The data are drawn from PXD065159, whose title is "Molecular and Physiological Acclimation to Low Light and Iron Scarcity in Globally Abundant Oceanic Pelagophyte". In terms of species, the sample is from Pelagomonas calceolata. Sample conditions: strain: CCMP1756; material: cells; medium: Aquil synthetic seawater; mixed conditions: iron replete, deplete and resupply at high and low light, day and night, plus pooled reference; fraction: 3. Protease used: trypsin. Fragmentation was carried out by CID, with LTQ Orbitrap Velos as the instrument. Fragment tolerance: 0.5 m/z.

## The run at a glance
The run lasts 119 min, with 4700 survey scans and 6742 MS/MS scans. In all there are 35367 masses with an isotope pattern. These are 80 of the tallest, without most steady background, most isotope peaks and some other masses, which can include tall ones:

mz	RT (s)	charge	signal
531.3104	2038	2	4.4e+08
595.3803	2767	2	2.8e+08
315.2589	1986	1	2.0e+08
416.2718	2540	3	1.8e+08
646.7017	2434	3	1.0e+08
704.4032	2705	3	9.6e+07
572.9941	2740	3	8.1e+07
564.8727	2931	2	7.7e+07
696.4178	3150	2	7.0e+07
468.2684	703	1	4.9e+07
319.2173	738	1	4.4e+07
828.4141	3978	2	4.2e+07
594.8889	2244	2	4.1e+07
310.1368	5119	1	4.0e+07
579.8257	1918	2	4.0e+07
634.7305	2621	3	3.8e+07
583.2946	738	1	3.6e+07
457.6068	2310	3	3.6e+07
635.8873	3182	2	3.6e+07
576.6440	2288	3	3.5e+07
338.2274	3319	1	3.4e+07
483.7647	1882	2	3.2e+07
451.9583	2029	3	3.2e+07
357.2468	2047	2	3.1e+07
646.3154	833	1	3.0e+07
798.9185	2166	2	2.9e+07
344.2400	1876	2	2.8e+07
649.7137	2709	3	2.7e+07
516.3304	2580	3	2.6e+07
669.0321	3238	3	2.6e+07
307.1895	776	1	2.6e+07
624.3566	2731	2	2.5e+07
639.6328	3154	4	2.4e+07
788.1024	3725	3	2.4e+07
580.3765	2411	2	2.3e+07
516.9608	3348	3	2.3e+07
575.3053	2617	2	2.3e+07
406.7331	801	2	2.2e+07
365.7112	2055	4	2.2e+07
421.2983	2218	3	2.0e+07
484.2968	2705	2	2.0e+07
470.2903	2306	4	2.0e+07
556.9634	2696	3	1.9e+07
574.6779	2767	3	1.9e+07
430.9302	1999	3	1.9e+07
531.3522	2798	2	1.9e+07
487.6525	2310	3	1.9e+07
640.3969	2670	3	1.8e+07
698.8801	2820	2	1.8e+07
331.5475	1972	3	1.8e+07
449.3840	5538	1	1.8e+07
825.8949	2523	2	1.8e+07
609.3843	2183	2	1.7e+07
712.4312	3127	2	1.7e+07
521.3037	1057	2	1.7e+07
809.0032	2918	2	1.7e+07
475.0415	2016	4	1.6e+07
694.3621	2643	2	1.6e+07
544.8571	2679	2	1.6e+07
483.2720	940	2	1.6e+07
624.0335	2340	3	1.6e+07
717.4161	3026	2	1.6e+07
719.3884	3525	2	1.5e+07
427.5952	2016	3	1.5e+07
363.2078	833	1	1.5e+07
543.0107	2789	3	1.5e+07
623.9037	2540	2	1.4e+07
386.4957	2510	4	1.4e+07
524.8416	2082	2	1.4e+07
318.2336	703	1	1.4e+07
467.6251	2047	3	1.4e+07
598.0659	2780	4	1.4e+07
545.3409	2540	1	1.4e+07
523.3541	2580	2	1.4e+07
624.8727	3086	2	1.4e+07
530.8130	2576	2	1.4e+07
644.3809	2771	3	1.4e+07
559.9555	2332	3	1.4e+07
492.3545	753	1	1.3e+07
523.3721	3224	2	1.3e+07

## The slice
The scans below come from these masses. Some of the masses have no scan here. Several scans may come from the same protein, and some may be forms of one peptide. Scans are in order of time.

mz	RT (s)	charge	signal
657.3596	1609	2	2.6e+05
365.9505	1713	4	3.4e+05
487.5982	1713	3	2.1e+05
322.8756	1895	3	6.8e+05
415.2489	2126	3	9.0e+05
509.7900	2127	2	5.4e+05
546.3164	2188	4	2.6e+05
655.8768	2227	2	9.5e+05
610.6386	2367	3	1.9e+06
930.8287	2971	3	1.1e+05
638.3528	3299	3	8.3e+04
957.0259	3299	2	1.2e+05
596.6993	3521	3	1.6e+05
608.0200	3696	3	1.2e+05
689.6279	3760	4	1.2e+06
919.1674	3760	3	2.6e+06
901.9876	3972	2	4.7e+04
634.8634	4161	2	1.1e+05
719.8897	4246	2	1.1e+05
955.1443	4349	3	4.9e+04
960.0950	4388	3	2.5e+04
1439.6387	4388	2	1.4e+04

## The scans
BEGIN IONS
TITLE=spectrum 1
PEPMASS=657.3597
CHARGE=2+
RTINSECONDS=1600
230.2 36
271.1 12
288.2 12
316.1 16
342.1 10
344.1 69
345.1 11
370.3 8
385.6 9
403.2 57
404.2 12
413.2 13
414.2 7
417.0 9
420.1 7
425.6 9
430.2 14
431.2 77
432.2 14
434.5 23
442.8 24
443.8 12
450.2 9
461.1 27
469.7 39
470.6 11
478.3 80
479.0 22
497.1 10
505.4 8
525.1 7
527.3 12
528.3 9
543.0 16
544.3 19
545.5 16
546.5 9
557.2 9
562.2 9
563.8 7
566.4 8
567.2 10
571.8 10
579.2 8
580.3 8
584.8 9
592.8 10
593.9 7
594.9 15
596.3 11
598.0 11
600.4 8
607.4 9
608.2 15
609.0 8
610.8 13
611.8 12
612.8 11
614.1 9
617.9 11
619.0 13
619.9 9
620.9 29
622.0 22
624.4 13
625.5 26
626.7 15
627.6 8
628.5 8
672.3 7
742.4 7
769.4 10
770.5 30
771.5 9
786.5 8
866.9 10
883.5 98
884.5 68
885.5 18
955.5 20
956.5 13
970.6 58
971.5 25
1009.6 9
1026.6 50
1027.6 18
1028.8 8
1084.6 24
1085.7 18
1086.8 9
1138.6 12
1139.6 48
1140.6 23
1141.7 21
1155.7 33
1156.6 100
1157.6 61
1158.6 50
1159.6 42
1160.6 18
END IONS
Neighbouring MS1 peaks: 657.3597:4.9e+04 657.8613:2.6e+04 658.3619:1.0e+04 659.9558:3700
Best hit: (+229.16)-NSPNQNAALR
Confidence: 0.99
Matched peaks: 288.2 is y2; 344.1 is b1; 403.2 is a2; 430.2 is y4; 431.2 is b2; 432.2 is b2 isotope; 527.3 is y5-NH3; 528.3 is b3; 544.3 is y5; 624.4 is b4-H2O; 672.3 is y6; 742.4 is a5; 770.5 is b5; 771.5 is b5 isotope; 786.5 is y7; 883.5 is y8; 955.5 is b7; 956.5 is b7 isotope; 970.6 is y9; 971.5 is y9 isotope; 1009.6 is b8-NH3; 1026.6 is b8; 1027.6 is b8 isotope; 1139.6 is b9; 1140.6 is b9 isotope

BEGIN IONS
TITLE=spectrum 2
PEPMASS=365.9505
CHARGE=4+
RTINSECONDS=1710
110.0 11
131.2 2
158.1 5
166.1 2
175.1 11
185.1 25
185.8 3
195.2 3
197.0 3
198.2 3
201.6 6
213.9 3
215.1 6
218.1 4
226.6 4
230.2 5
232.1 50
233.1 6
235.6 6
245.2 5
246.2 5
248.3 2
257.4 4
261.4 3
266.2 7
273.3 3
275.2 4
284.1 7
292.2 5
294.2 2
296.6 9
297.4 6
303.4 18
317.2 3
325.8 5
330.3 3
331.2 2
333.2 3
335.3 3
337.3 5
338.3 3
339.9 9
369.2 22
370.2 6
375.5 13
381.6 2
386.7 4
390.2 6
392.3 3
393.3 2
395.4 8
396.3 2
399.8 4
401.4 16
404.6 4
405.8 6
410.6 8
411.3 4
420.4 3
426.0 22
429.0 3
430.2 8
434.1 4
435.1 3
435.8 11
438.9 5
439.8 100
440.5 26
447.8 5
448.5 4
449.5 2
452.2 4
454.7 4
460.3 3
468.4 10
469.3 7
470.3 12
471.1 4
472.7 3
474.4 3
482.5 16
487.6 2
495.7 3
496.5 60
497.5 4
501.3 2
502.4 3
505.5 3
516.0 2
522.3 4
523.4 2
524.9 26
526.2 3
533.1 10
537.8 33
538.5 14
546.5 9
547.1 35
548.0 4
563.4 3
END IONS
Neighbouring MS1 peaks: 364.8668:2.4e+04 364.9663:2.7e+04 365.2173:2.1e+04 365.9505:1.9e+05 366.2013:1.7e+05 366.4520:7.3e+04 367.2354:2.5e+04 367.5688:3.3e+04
Best hit: (+229.16)-YREAELTHGR
Confidence: 0.99
Matched peaks: 110.0 is immonium H; 175.1 is y1; 185.1 is y3++; 232.1 is y2; 339.9 is b3++; 369.2 is y3; 370.2 is y3 isotope; 375.5 is b4++; 439.8 is b5++; 470.3 is y4; 471.1 is y4 isotope; 496.5 is b6++; 537.8 is b7-H2O++; 547.1 is b7++

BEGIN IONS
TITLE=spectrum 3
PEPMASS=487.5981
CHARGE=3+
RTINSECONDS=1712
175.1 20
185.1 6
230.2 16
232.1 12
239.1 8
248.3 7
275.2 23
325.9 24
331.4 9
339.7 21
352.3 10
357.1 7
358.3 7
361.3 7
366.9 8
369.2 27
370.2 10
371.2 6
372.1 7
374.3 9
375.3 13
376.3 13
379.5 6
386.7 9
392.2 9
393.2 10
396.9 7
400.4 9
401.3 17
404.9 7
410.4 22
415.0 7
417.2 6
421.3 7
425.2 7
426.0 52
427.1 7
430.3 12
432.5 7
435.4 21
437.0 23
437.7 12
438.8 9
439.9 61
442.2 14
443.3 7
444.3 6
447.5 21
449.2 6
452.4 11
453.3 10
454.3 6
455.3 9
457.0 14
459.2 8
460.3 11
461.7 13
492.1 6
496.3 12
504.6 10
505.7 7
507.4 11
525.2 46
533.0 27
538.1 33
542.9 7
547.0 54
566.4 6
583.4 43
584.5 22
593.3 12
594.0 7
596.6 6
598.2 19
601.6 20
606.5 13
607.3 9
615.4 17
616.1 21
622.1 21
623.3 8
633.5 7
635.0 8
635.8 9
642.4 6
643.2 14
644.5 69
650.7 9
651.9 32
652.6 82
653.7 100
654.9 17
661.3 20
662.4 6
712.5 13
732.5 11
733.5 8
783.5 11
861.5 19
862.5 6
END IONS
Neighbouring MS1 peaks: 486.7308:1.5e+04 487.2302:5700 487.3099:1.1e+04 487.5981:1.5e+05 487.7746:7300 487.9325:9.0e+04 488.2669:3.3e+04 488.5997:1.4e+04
The same neutral mass as scan 2, in a different charge state and at about the same time. Recurring here: that scan's b3++, b4++, b5++, b6++, b7++, y1, y2 and y3.
Best hit: (+229.16)-YREAELTHGR
Confidence: 0.99
Matched peaks: 175.1 is y1; 232.1 is y2; 275.2 is b2++; 339.7 is b3++; 369.2 is y3; 370.2 is y3 isotope; 375.3 is b4++; 392.2 is y7++; 393.2 is b1; 439.9 is b5++; 457.0 is y8++; 496.3 is b6++; 538.1 is b7-H2O++; 547.0 is b7++; 583.4 is y5; 584.5 is y5 isotope; 615.4 is b8++; 661.3 is b3-NH3; 662.4 is b3-NH3 isotope; 712.5 is y6; 732.5 is b4-NH3; 783.5 is y7

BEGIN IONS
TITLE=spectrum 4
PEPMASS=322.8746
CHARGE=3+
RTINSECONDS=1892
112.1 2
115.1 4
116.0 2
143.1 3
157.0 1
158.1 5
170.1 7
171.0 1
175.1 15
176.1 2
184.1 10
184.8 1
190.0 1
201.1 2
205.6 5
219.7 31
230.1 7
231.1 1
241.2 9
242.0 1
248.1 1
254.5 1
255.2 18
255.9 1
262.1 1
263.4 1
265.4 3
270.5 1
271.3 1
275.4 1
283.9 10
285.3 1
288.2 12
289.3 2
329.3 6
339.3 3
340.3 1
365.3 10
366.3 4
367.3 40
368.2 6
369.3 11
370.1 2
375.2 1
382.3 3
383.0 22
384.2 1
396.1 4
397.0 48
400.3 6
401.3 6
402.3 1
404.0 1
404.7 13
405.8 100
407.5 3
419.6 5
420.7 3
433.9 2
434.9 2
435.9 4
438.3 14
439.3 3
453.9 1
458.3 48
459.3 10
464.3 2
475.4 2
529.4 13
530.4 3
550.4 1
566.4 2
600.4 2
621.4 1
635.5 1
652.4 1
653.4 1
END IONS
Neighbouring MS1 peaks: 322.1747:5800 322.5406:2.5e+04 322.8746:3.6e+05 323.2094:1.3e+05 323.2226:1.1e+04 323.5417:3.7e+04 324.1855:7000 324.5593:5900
Best hit: (+229.16)-HAAGLLR
Confidence: 0.90
Matched peaks: 175.1 is y1; 184.1 is b1++; 219.7 is b2++; 255.2 is b3++; 283.9 is b4++; 288.2 is y2; 339.3 is a1; 367.3 is b1; 368.2 is b1 isotope; 397.0 is b6++; 401.3 is y3; 402.3 is y3 isotope; 438.3 is b2; 439.3 is b2 isotope; 458.3 is y4; 459.3 is y4 isotope; 529.4 is y5; 530.4 is y5 isotope; 566.4 is b4

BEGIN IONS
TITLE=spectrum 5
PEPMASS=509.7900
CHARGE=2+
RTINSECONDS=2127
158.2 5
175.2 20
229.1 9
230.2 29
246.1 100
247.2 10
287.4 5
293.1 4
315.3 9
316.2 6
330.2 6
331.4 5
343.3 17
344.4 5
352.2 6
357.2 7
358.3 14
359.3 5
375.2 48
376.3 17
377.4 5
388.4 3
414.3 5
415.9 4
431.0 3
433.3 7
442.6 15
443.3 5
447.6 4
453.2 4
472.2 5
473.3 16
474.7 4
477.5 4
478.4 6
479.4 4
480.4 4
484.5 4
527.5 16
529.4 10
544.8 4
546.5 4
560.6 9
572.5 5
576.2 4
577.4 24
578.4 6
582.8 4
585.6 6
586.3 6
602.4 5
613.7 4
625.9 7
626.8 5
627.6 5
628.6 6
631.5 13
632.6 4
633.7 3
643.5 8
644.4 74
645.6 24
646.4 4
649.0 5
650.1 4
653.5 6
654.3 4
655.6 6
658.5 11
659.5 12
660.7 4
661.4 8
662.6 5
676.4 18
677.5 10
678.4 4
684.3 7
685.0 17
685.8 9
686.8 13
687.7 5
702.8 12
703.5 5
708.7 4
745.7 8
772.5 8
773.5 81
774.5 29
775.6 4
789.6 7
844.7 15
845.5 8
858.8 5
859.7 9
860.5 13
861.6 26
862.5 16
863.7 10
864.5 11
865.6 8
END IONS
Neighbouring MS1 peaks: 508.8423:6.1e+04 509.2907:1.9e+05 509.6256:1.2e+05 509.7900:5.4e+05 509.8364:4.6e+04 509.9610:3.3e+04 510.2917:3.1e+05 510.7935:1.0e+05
Best hit: (+229.16)-LVSDEAR
Confidence: 0.75
Matched peaks: 158.2 is y1-NH3; 175.2 is y1; 246.1 is y2; 315.3 is a1; 343.3 is b1; 357.2 is y3-H2O; 358.3 is y3-NH3; 375.2 is y3; 376.3 is y3 isotope; 473.3 is y4-NH3; 529.4 is b3; 577.4 is y5; 578.4 is y5 isotope; 644.4 is b4; 645.6 is b4 isotope; 676.4 is y6; 677.5 is y6 isotope; 773.5 is b5; 774.5 is b5 isotope

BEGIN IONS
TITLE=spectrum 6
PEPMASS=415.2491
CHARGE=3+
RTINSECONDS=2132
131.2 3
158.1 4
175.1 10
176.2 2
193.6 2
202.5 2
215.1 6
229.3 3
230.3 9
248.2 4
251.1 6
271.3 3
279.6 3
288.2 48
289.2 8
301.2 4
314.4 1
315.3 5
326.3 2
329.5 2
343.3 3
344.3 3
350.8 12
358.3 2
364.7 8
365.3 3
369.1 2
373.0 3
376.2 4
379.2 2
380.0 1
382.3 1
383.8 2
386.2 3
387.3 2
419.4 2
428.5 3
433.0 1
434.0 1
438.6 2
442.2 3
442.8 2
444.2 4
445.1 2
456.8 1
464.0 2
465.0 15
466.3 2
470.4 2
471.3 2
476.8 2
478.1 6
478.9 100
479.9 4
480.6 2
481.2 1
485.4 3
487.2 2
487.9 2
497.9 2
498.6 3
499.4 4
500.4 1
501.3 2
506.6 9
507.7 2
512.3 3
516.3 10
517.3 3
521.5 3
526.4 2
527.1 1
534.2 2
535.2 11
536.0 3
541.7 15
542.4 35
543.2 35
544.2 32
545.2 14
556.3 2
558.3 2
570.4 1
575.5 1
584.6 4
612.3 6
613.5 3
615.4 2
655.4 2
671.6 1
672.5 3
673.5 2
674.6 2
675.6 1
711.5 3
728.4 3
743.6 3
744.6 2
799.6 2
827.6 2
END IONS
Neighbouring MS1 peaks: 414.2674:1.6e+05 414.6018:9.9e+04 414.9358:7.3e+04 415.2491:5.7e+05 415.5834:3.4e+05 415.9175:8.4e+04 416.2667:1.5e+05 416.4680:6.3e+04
Best hit: (+229.16)-RDGAVVELR
Confidence: 0.95
Matched peaks: 175.1 is y1; 288.2 is y2; 386.2 is b1; 478.9 is b7++; 501.3 is b2; 516.3 is y4; 517.3 is y4 isotope; 535.2 is b8++; 558.3 is b3; 615.4 is y5; 728.4 is b5

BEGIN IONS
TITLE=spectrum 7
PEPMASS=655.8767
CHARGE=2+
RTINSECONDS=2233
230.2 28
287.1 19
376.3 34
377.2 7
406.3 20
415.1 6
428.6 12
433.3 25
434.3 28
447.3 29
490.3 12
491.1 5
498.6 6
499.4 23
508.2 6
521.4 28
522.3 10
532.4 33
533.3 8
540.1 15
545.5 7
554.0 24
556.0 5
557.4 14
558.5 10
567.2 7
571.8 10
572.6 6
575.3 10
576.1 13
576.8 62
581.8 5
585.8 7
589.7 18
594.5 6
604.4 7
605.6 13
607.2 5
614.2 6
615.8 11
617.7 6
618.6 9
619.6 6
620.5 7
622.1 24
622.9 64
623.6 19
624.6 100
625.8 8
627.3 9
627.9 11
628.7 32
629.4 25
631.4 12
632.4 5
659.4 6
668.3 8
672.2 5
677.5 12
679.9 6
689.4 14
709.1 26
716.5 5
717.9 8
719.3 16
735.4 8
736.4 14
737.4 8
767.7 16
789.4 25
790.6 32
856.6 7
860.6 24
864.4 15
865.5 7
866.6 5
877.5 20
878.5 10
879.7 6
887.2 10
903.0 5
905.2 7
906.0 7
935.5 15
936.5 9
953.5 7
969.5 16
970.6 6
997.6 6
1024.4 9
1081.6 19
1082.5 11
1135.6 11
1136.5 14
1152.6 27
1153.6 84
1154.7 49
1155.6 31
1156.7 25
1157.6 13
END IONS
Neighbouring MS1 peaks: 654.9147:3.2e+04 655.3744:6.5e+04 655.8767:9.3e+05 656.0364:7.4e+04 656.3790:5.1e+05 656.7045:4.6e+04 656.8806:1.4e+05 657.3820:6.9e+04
Best hit: (+229.16)-GFSTNQAK(+229.16)
Confidence: 0.99
Matched peaks: 287.1 is b1; 376.3 is y1; 377.2 is y1 isotope; 406.3 is a2; 434.3 is b2; 447.3 is y2; 521.4 is b3; 522.3 is b3 isotope; 557.4 is y3-H2O; 575.3 is y3; 604.4 is b4-H2O; 689.4 is y4; 736.4 is b5; 737.4 is b5 isotope; 790.6 is y5; 864.4 is b6; 865.5 is b6 isotope; 877.5 is y6; 878.5 is y6 isotope; 935.5 is b7; 936.5 is b7 isotope; 1024.4 is y7

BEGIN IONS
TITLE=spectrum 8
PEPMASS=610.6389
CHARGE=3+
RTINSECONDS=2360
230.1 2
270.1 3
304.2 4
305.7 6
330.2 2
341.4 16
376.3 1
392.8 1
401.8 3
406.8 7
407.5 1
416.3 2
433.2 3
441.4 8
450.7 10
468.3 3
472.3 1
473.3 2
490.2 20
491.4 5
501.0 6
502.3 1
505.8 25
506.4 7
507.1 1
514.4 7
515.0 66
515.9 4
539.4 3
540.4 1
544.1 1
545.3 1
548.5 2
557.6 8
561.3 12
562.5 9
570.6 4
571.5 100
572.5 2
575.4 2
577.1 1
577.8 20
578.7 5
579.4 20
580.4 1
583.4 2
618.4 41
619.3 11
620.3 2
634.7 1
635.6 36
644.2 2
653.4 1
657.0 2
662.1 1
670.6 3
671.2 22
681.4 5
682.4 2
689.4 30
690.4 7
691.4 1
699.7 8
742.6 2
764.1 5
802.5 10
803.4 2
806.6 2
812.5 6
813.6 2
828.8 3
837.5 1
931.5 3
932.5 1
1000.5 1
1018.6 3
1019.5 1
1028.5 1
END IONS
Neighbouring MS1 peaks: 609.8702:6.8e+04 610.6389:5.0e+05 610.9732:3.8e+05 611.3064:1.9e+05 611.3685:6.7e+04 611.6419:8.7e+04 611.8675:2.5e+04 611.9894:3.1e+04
Best hit: (+229.16)-THAAAMSELAGAGEER
Confidence: 0.99
Matched peaks: 304.2 is y2; 305.7 is b4++; 341.4 is b5++; 401.8 is y8++; 406.8 is b6++; 433.2 is y3; 450.7 is b7++; 468.3 is b2; 490.2 is y4; 491.4 is y4 isotope; 505.8 is b8-H2O++; 515.0 is b8++; 539.4 is b3; 540.4 is b3 isotope; 561.3 is y5; 571.5 is b9++; 575.4 is y11++; 618.4 is y6; 619.3 is y6 isotope; 635.6 is b11++; 671.2 is b12++; 681.4 is b5; 682.4 is b5 isotope; 689.4 is y7; 699.7 is b13++; 764.1 is b14++; 802.5 is y8; 803.4 is y8 isotope; 812.5 is b6; 813.6 is b6 isotope; 931.5 is y9; 932.5 is y9 isotope; 1018.6 is y10; 1019.5 is y10 isotope

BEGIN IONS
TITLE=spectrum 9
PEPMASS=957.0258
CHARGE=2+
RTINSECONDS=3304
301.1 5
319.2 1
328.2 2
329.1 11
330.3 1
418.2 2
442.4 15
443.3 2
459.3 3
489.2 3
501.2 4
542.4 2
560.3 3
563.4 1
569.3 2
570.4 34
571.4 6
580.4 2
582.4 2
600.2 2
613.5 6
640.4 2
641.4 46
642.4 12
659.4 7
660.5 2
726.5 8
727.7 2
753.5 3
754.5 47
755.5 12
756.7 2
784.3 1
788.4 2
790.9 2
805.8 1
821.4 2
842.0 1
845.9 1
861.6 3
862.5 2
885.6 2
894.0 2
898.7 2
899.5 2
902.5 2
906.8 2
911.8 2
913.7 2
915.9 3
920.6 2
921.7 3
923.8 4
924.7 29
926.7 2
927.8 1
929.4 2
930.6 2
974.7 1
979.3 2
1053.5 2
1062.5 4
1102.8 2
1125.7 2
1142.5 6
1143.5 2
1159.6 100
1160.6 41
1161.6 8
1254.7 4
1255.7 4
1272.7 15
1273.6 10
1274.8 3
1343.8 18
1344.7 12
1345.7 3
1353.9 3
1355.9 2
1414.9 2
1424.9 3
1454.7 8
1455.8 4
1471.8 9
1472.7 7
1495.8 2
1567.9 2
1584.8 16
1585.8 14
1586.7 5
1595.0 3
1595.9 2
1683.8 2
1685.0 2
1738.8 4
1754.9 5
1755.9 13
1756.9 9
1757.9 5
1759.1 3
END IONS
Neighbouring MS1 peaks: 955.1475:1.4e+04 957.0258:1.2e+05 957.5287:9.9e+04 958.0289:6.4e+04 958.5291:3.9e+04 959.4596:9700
Best hit: (+229.16)-VLQALPNC(+57.02)EVAAVGSR
Confidence: 0.99
Matched peaks: 319.2 is y3; 329.1 is b1; 442.4 is b2; 443.3 is b2 isotope; 489.2 is y5; 560.3 is y6; 570.4 is b3; 571.4 is b3 isotope; 613.5 is a4; 641.4 is b4; 659.4 is y7; 660.5 is y7 isotope; 726.5 is a5; 754.5 is b5; 755.5 is b5 isotope; 788.4 is y8; 1062.5 is y10; 1125.7 is b8; 1142.5 is y11-NH3; 1143.5 is y11-NH3 isotope; 1159.6 is y11; 1160.6 is y11 isotope; 1272.7 is y12; 1273.6 is y12 isotope; 1343.8 is y13; 1344.7 is y13 isotope; 1424.9 is b11; 1454.7 is y14-NH3; 1455.8 is y14-NH3 isotope; 1471.8 is y14; 1472.7 is y14 isotope; 1495.8 is b12; 1584.8 is y15; 1585.8 is y15 isotope; 1595.0 is b13; 1595.9 is b13 isotope; 1738.8 is b15

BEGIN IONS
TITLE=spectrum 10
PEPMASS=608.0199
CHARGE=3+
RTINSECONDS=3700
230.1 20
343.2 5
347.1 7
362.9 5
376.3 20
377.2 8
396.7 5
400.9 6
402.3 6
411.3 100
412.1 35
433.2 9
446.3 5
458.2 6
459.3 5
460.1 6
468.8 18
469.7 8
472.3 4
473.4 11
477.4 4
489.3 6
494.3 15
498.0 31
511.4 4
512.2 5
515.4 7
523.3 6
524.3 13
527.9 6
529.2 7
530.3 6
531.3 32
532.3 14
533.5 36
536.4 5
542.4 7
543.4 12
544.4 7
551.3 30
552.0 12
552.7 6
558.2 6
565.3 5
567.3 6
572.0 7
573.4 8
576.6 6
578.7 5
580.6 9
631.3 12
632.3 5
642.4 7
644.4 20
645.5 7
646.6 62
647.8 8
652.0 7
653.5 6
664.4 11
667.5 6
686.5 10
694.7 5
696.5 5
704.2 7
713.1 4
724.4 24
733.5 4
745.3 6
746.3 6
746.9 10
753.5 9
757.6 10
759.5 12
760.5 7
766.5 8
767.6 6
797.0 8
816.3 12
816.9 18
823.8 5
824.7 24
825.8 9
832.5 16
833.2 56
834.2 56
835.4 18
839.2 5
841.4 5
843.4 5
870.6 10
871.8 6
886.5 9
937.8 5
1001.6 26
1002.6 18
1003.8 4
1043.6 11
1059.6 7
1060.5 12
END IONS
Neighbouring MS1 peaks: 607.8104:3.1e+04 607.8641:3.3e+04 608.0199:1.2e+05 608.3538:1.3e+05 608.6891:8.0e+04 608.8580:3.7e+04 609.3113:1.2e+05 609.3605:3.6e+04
Best hit: (+229.16)-SVDLLEDAFAK(+229.16)R
Confidence: 0.99
Matched peaks: 411.3 is y5++; 468.8 is y6++; 531.3 is b3; 533.5 is y7++; 644.4 is b4; 645.5 is b4 isotope; 646.6 is y9++; 753.5 is y11++; 757.6 is b5; 824.7 is b11++; 886.5 is b6; 1001.6 is b7; 1002.6 is b7 isotope

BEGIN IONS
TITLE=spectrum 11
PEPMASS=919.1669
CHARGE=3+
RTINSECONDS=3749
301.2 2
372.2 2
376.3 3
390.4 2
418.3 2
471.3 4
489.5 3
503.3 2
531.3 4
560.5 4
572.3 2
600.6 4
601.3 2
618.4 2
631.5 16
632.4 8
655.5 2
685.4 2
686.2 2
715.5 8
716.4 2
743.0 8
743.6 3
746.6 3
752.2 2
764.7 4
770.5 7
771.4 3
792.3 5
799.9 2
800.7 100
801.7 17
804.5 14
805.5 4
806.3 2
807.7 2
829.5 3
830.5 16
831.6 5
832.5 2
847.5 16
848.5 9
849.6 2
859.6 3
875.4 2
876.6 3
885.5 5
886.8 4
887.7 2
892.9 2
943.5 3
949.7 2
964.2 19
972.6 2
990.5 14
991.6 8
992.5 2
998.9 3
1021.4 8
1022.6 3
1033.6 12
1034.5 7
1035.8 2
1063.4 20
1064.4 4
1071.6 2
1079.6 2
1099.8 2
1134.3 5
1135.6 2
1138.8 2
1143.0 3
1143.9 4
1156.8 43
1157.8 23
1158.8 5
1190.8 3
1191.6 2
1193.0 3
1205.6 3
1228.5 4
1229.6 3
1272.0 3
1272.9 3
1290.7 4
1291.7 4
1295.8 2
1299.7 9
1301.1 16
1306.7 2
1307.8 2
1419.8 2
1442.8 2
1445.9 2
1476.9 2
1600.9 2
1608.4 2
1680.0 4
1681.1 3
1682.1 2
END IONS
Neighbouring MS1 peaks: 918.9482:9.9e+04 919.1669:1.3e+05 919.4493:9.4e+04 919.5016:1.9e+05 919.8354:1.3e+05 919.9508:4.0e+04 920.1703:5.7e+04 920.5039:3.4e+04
Best hit: (+229.16)-AAVEDDLQAARDDPSLLDAALK(+229.16)
Confidence: 0.99
Matched peaks: 372.2 is b2; 376.3 is y1; 489.5 is y2; 560.5 is y3; 600.6 is b4; 631.5 is y4; 632.4 is y4 isotope; 715.5 is b5; 716.4 is b5 isotope; 743.0 is b12++; 746.6 is y5; 800.7 is b13++; 807.7 is y13++; 830.5 is b6; 831.6 is b6 isotope; 859.6 is y6; 943.5 is b7; 972.6 is y7; 1063.4 is b18++; 1071.6 is b8; 1156.8 is y9; 1157.8 is y9 isotope; 1190.8 is b21++; 1193.0 is y20++; 1228.5 is y21++

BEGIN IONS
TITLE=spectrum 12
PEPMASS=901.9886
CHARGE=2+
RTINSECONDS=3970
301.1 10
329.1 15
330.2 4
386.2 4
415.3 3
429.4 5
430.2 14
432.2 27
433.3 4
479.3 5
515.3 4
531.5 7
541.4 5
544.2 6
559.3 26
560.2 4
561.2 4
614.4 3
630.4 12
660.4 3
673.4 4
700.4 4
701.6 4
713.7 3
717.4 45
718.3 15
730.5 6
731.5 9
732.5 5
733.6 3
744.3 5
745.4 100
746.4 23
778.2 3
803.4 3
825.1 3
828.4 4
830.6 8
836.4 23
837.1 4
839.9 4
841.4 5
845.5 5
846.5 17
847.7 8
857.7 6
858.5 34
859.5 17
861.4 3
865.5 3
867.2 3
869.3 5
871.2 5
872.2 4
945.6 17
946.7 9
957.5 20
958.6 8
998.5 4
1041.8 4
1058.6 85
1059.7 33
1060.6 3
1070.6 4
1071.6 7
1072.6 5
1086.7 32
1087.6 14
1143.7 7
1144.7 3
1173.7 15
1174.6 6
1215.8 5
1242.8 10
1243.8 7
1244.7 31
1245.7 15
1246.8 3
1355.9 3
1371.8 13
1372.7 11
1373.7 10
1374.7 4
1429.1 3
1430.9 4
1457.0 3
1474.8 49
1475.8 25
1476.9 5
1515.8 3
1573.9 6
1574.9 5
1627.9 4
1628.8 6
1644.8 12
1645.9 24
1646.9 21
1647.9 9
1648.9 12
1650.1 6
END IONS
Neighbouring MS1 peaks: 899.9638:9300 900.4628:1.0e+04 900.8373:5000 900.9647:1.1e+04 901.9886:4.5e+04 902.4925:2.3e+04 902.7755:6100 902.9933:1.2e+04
Best hit: (+229.16)-VTEADIVEGVEGSLR
Confidence: 0.99
Matched peaks: 430.2 is b2; 432.2 is y4; 433.3 is y4 isotope; 531.5 is a3; 541.4 is b3-H2O; 544.2 is y5-NH3; 559.3 is b3; 560.2 is b3 isotope; 630.4 is b4; 660.4 is y6; 700.4 is y7-NH3; 717.4 is y7; 718.3 is y7 isotope; 745.4 is b5; 746.4 is b5 isotope; 828.4 is y8-H2O; 830.6 is a6; 846.5 is y8; 858.5 is b6; 859.5 is b6 isotope; 945.6 is y9; 946.7 is y9 isotope; 957.5 is b7; 958.6 is b7 isotope; 1058.6 is y10; 1059.7 is y10 isotope; 1086.7 is b8; 1087.6 is b8 isotope; 1143.7 is b9; 1144.7 is b9 isotope; 1173.7 is y11; 1174.6 is y11 isotope; 1242.8 is b10; 1243.8 is b10 isotope; 1244.7 is y12; 1245.7 is y12 isotope; 1371.8 is b11; 1372.7 is b11 isotope; 1373.7 is y13; 1374.7 is y13 isotope; 1474.8 is y14; 1475.8 is y14 isotope; 1515.8 is b13; 1628.8 is b14

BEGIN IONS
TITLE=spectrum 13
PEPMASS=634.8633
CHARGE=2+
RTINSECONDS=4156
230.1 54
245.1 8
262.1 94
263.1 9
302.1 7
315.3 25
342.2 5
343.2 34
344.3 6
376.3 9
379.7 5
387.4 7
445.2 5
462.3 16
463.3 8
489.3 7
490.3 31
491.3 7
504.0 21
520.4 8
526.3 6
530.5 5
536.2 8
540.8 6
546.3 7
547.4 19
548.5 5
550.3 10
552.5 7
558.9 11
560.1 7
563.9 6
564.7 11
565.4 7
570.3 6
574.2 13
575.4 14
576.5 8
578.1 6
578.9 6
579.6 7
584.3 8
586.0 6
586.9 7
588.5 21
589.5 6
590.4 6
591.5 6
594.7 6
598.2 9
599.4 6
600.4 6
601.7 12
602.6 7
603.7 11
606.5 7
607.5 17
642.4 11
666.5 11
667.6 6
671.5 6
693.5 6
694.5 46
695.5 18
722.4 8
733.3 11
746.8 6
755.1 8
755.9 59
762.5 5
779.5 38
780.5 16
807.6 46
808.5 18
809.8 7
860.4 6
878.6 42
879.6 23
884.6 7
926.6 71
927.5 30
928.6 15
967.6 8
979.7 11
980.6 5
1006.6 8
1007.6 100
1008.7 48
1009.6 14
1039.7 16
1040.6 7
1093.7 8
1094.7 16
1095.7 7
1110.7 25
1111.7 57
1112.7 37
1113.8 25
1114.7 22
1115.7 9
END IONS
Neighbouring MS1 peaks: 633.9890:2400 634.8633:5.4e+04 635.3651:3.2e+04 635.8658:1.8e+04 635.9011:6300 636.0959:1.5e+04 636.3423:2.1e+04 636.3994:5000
Best hit: (+229.16)-LFGFLAESR
Confidence: 0.99
Matched peaks: 262.1 is y2; 315.3 is a1; 343.2 is b1; 462.3 is y4; 490.3 is b2; 491.3 is b2 isotope; 547.4 is b3; 548.5 is b3 isotope; 575.4 is y5; 694.5 is b4; 695.5 is b4 isotope; 722.4 is y6; 762.5 is y7-NH3; 779.5 is y7; 780.5 is y7 isotope; 807.6 is b5; 808.5 is b5 isotope; 878.6 is b6; 879.6 is b6 isotope; 926.6 is y8; 927.5 is y8 isotope; 979.7 is a7; 1007.6 is b7; 1008.7 is b7 isotope; 1094.7 is b8; 1095.7 is b8 isotope

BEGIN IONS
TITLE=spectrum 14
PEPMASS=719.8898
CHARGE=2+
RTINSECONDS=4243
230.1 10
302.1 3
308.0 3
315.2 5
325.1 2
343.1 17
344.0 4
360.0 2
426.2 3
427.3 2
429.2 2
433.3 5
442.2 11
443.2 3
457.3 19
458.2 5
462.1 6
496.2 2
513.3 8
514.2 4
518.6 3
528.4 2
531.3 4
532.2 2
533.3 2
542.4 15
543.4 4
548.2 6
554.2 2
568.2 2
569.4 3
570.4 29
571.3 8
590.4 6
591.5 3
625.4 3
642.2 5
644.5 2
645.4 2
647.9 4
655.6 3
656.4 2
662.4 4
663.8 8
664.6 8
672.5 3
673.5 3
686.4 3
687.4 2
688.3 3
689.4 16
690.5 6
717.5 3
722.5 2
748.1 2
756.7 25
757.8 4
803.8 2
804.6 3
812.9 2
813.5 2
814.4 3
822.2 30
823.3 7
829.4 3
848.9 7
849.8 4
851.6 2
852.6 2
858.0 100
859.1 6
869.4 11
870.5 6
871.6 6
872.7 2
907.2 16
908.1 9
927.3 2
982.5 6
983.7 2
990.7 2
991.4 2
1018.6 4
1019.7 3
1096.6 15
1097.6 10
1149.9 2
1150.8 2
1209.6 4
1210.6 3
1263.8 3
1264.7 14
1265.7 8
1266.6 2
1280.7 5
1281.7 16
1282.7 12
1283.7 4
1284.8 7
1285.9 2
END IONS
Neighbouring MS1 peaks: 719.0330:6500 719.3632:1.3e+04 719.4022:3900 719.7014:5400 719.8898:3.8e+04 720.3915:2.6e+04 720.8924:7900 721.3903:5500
Best hit: (+229.16)-LNLFPGFMDR
Confidence: 0.99
Matched peaks: 315.2 is a1; 343.1 is b1; 457.3 is b2; 458.2 is b2 isotope; 542.4 is a3; 568.2 is y4; 570.4 is b3; 571.3 is b3 isotope; 689.4 is a4; 717.5 is b4; 869.4 is y7; 870.5 is y7 isotope; 982.5 is y8; 990.7 is a7; 1018.6 is b7; 1019.7 is b7 isotope; 1096.6 is y9; 1097.6 is y9 isotope; 1264.7 is b9; 1265.7 is b9 isotope

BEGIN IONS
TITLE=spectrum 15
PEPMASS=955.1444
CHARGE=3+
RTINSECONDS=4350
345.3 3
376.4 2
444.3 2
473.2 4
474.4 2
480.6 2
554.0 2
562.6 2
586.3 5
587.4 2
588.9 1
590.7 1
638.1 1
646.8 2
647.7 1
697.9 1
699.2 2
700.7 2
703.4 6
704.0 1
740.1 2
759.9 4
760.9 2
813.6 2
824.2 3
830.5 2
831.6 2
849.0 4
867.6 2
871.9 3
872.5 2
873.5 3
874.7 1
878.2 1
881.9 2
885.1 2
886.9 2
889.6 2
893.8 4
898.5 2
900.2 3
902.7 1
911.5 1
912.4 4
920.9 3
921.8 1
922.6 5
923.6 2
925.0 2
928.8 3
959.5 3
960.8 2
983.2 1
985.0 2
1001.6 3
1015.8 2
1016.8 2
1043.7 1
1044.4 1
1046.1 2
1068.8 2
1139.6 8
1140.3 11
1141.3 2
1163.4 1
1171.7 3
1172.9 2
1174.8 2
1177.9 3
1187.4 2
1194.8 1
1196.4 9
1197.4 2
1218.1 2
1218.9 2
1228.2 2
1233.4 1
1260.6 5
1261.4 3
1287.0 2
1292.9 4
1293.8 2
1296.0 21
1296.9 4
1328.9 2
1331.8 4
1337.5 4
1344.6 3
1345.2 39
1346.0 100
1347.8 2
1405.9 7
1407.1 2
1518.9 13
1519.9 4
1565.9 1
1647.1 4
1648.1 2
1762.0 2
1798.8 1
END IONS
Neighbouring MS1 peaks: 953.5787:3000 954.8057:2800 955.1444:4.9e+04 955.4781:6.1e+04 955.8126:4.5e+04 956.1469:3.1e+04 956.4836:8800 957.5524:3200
Best hit: (+229.16)-ALGDDEEFADIIGADSSDNILQAVR
Confidence: 0.99
Matched peaks: 345.3 is y3; 473.2 is y4; 474.4 is y4 isotope; 759.9 is b12++; 813.6 is y7; 824.2 is b14++; 830.5 is b6; 925.0 is b16++; 928.8 is y8; 1015.8 is y9; 1016.8 is y9 isotope; 1177.9 is b9; 1196.4 is b21++; 1292.9 is b10; 1293.8 is b10 isotope; 1296.0 is b23++; 1345.2 is b24++; 1405.9 is b11; 1407.1 is b11 isotope; 1518.9 is b12; 1519.9 is b12 isotope; 1647.1 is b14; 1648.1 is b14 isotope

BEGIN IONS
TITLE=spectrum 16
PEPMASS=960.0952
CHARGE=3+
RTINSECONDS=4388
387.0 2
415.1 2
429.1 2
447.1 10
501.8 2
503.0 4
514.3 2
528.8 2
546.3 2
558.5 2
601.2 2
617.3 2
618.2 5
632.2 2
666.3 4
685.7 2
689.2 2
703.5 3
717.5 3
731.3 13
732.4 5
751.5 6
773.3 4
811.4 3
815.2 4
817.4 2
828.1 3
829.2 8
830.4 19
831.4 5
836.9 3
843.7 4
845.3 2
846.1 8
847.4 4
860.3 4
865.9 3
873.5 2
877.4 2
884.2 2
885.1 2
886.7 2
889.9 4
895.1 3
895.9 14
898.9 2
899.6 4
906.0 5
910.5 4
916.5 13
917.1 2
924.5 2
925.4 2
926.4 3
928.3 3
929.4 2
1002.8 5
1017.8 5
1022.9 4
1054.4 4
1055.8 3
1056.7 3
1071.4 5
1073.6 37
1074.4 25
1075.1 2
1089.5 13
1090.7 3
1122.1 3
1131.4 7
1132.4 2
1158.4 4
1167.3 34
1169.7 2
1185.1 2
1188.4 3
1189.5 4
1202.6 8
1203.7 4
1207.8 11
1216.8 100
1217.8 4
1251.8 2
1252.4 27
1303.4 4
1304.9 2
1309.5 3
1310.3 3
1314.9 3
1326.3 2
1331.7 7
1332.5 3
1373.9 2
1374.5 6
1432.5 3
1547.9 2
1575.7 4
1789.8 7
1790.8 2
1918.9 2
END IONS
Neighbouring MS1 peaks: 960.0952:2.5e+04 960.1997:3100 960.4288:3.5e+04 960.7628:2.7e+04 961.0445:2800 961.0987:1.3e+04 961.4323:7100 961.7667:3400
Best hit: (+229.16)-ASDEVVDGAEEDEDVEDLDAVADEL
Confidence: 0.99
Matched peaks: 447.1 is y4; 546.3 is y5; 617.3 is y6; 731.3 is b5; 830.4 is b6; 831.4 is b6 isotope; 845.3 is y8; 895.9 is b15++; 1073.6 is b9; 1074.4 is b9 isotope; 1089.5 is y10; 1167.3 is b20++; 1202.6 is b10; 1203.7 is b10 isotope; 1207.8 is b21-H2O++; 1216.8 is b21++; 1252.4 is b22++; 1331.7 is b11; 1575.7 is b13; 1789.8 is b15; 1790.8 is b15 isotope; 1918.9 is b16

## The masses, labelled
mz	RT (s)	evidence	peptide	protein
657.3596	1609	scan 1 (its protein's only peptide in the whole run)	(+229.16)-NSPNQNAALR	Annexin (A0A7S3ZSV0) (rests on one peptide)
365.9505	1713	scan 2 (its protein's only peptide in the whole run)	(+229.16)-YREAELTHGR	Uncharacterized protein (A0A8J2X157) (rests on one peptide)
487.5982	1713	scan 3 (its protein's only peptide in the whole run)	(+229.16)-YREAELTHGR	Uncharacterized protein (A0A8J2X157) (rests on one peptide)
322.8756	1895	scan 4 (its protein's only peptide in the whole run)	(+229.16)-HAAGLLR	V-SNARE coiled-coil homology domain-containing protein (A0A7S4A089) (rests on one peptide)
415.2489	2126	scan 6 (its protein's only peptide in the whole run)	(+229.16)-RDGAVVELR	Sulfotransferase domain-containing protein (A0A7S4E931) (rests on one peptide)
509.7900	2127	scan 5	(+229.16)-LVSDEAR (uncertain)	Spondin domain-containing protein (A0A8J2SRF1), if the peptide is right
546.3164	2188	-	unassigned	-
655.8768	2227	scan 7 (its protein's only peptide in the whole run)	(+229.16)-GFSTNQAK(+229.16)	Mitochondrial carrier protein (A0A6U1HJ29) (rests on one peptide)
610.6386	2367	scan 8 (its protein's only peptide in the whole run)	(+229.16)-THAAAMSELAGAGEER	Uncharacterized protein (A0A8J2T1E0) (rests on one peptide)
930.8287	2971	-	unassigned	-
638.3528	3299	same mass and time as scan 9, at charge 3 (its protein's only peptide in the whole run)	(+229.16)-VLQALPNC(+57.02)EVAAVGSR	D-xylose 1-dehydrogenase (NADP(+), D-xylono-1,5-lactone-forming) (A0A8J2SAI5) (rests on one peptide)
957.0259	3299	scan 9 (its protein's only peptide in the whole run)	(+229.16)-VLQALPNC(+57.02)EVAAVGSR	D-xylose 1-dehydrogenase (NADP(+), D-xylono-1,5-lactone-forming) (A0A8J2SAI5) (rests on one peptide)
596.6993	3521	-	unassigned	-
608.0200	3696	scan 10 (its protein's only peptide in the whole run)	(+229.16)-SVDLLEDAFAK(+229.16)R	AAA+ ATPase domain-containing protein (A0A8J2SVR2) (rests on one peptide)
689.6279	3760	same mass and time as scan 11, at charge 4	(+229.16)-AAVEDDLQAARDDPSLLDAALK(+229.16)	Spondin domain-containing protein (A0A8J2SRF1)
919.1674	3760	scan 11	(+229.16)-AAVEDDLQAARDDPSLLDAALK(+229.16)	Spondin domain-containing protein (A0A8J2SRF1)
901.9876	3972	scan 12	(+229.16)-VTEADIVEGVEGSLR	NADP-dependent oxidoreductase domain-containing protein (A0A7S4EDL0)
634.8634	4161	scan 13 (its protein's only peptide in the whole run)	(+229.16)-LFGFLAESR	Molybdate-anion transporter (A0A7S3ZMY9) (rests on one peptide)
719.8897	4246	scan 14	(+229.16)-LNLFPGFMDR	NADP-dependent oxidoreductase domain-containing protein (A0A7S4EDL0)
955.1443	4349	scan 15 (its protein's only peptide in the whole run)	(+229.16)-ALGDDEEFADIIGADSSDNILQAVR	Calmodulin (A0A8J2SEN0) (rests on one peptide)
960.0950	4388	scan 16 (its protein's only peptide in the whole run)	(+229.16)-ASDEVVDGAEEDEDVEDLDAVADEL	Uncharacterized protein (A0A8J2SE92) (rests on one peptide)
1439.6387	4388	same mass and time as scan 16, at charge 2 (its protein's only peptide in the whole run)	(+229.16)-ASDEVVDGAEEDEDVEDLDAVADEL	Uncharacterized protein (A0A8J2SE92) (rests on one peptide)

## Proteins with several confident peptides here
- Scans 12 and 14: 2 peptides of NADP-dependent oxidoreductase domain-containing protein (PCAL00307_LOCUS21379, A0A7S4EDL0). These scans cover residues 135-149 and 288-297 of its 382 residues.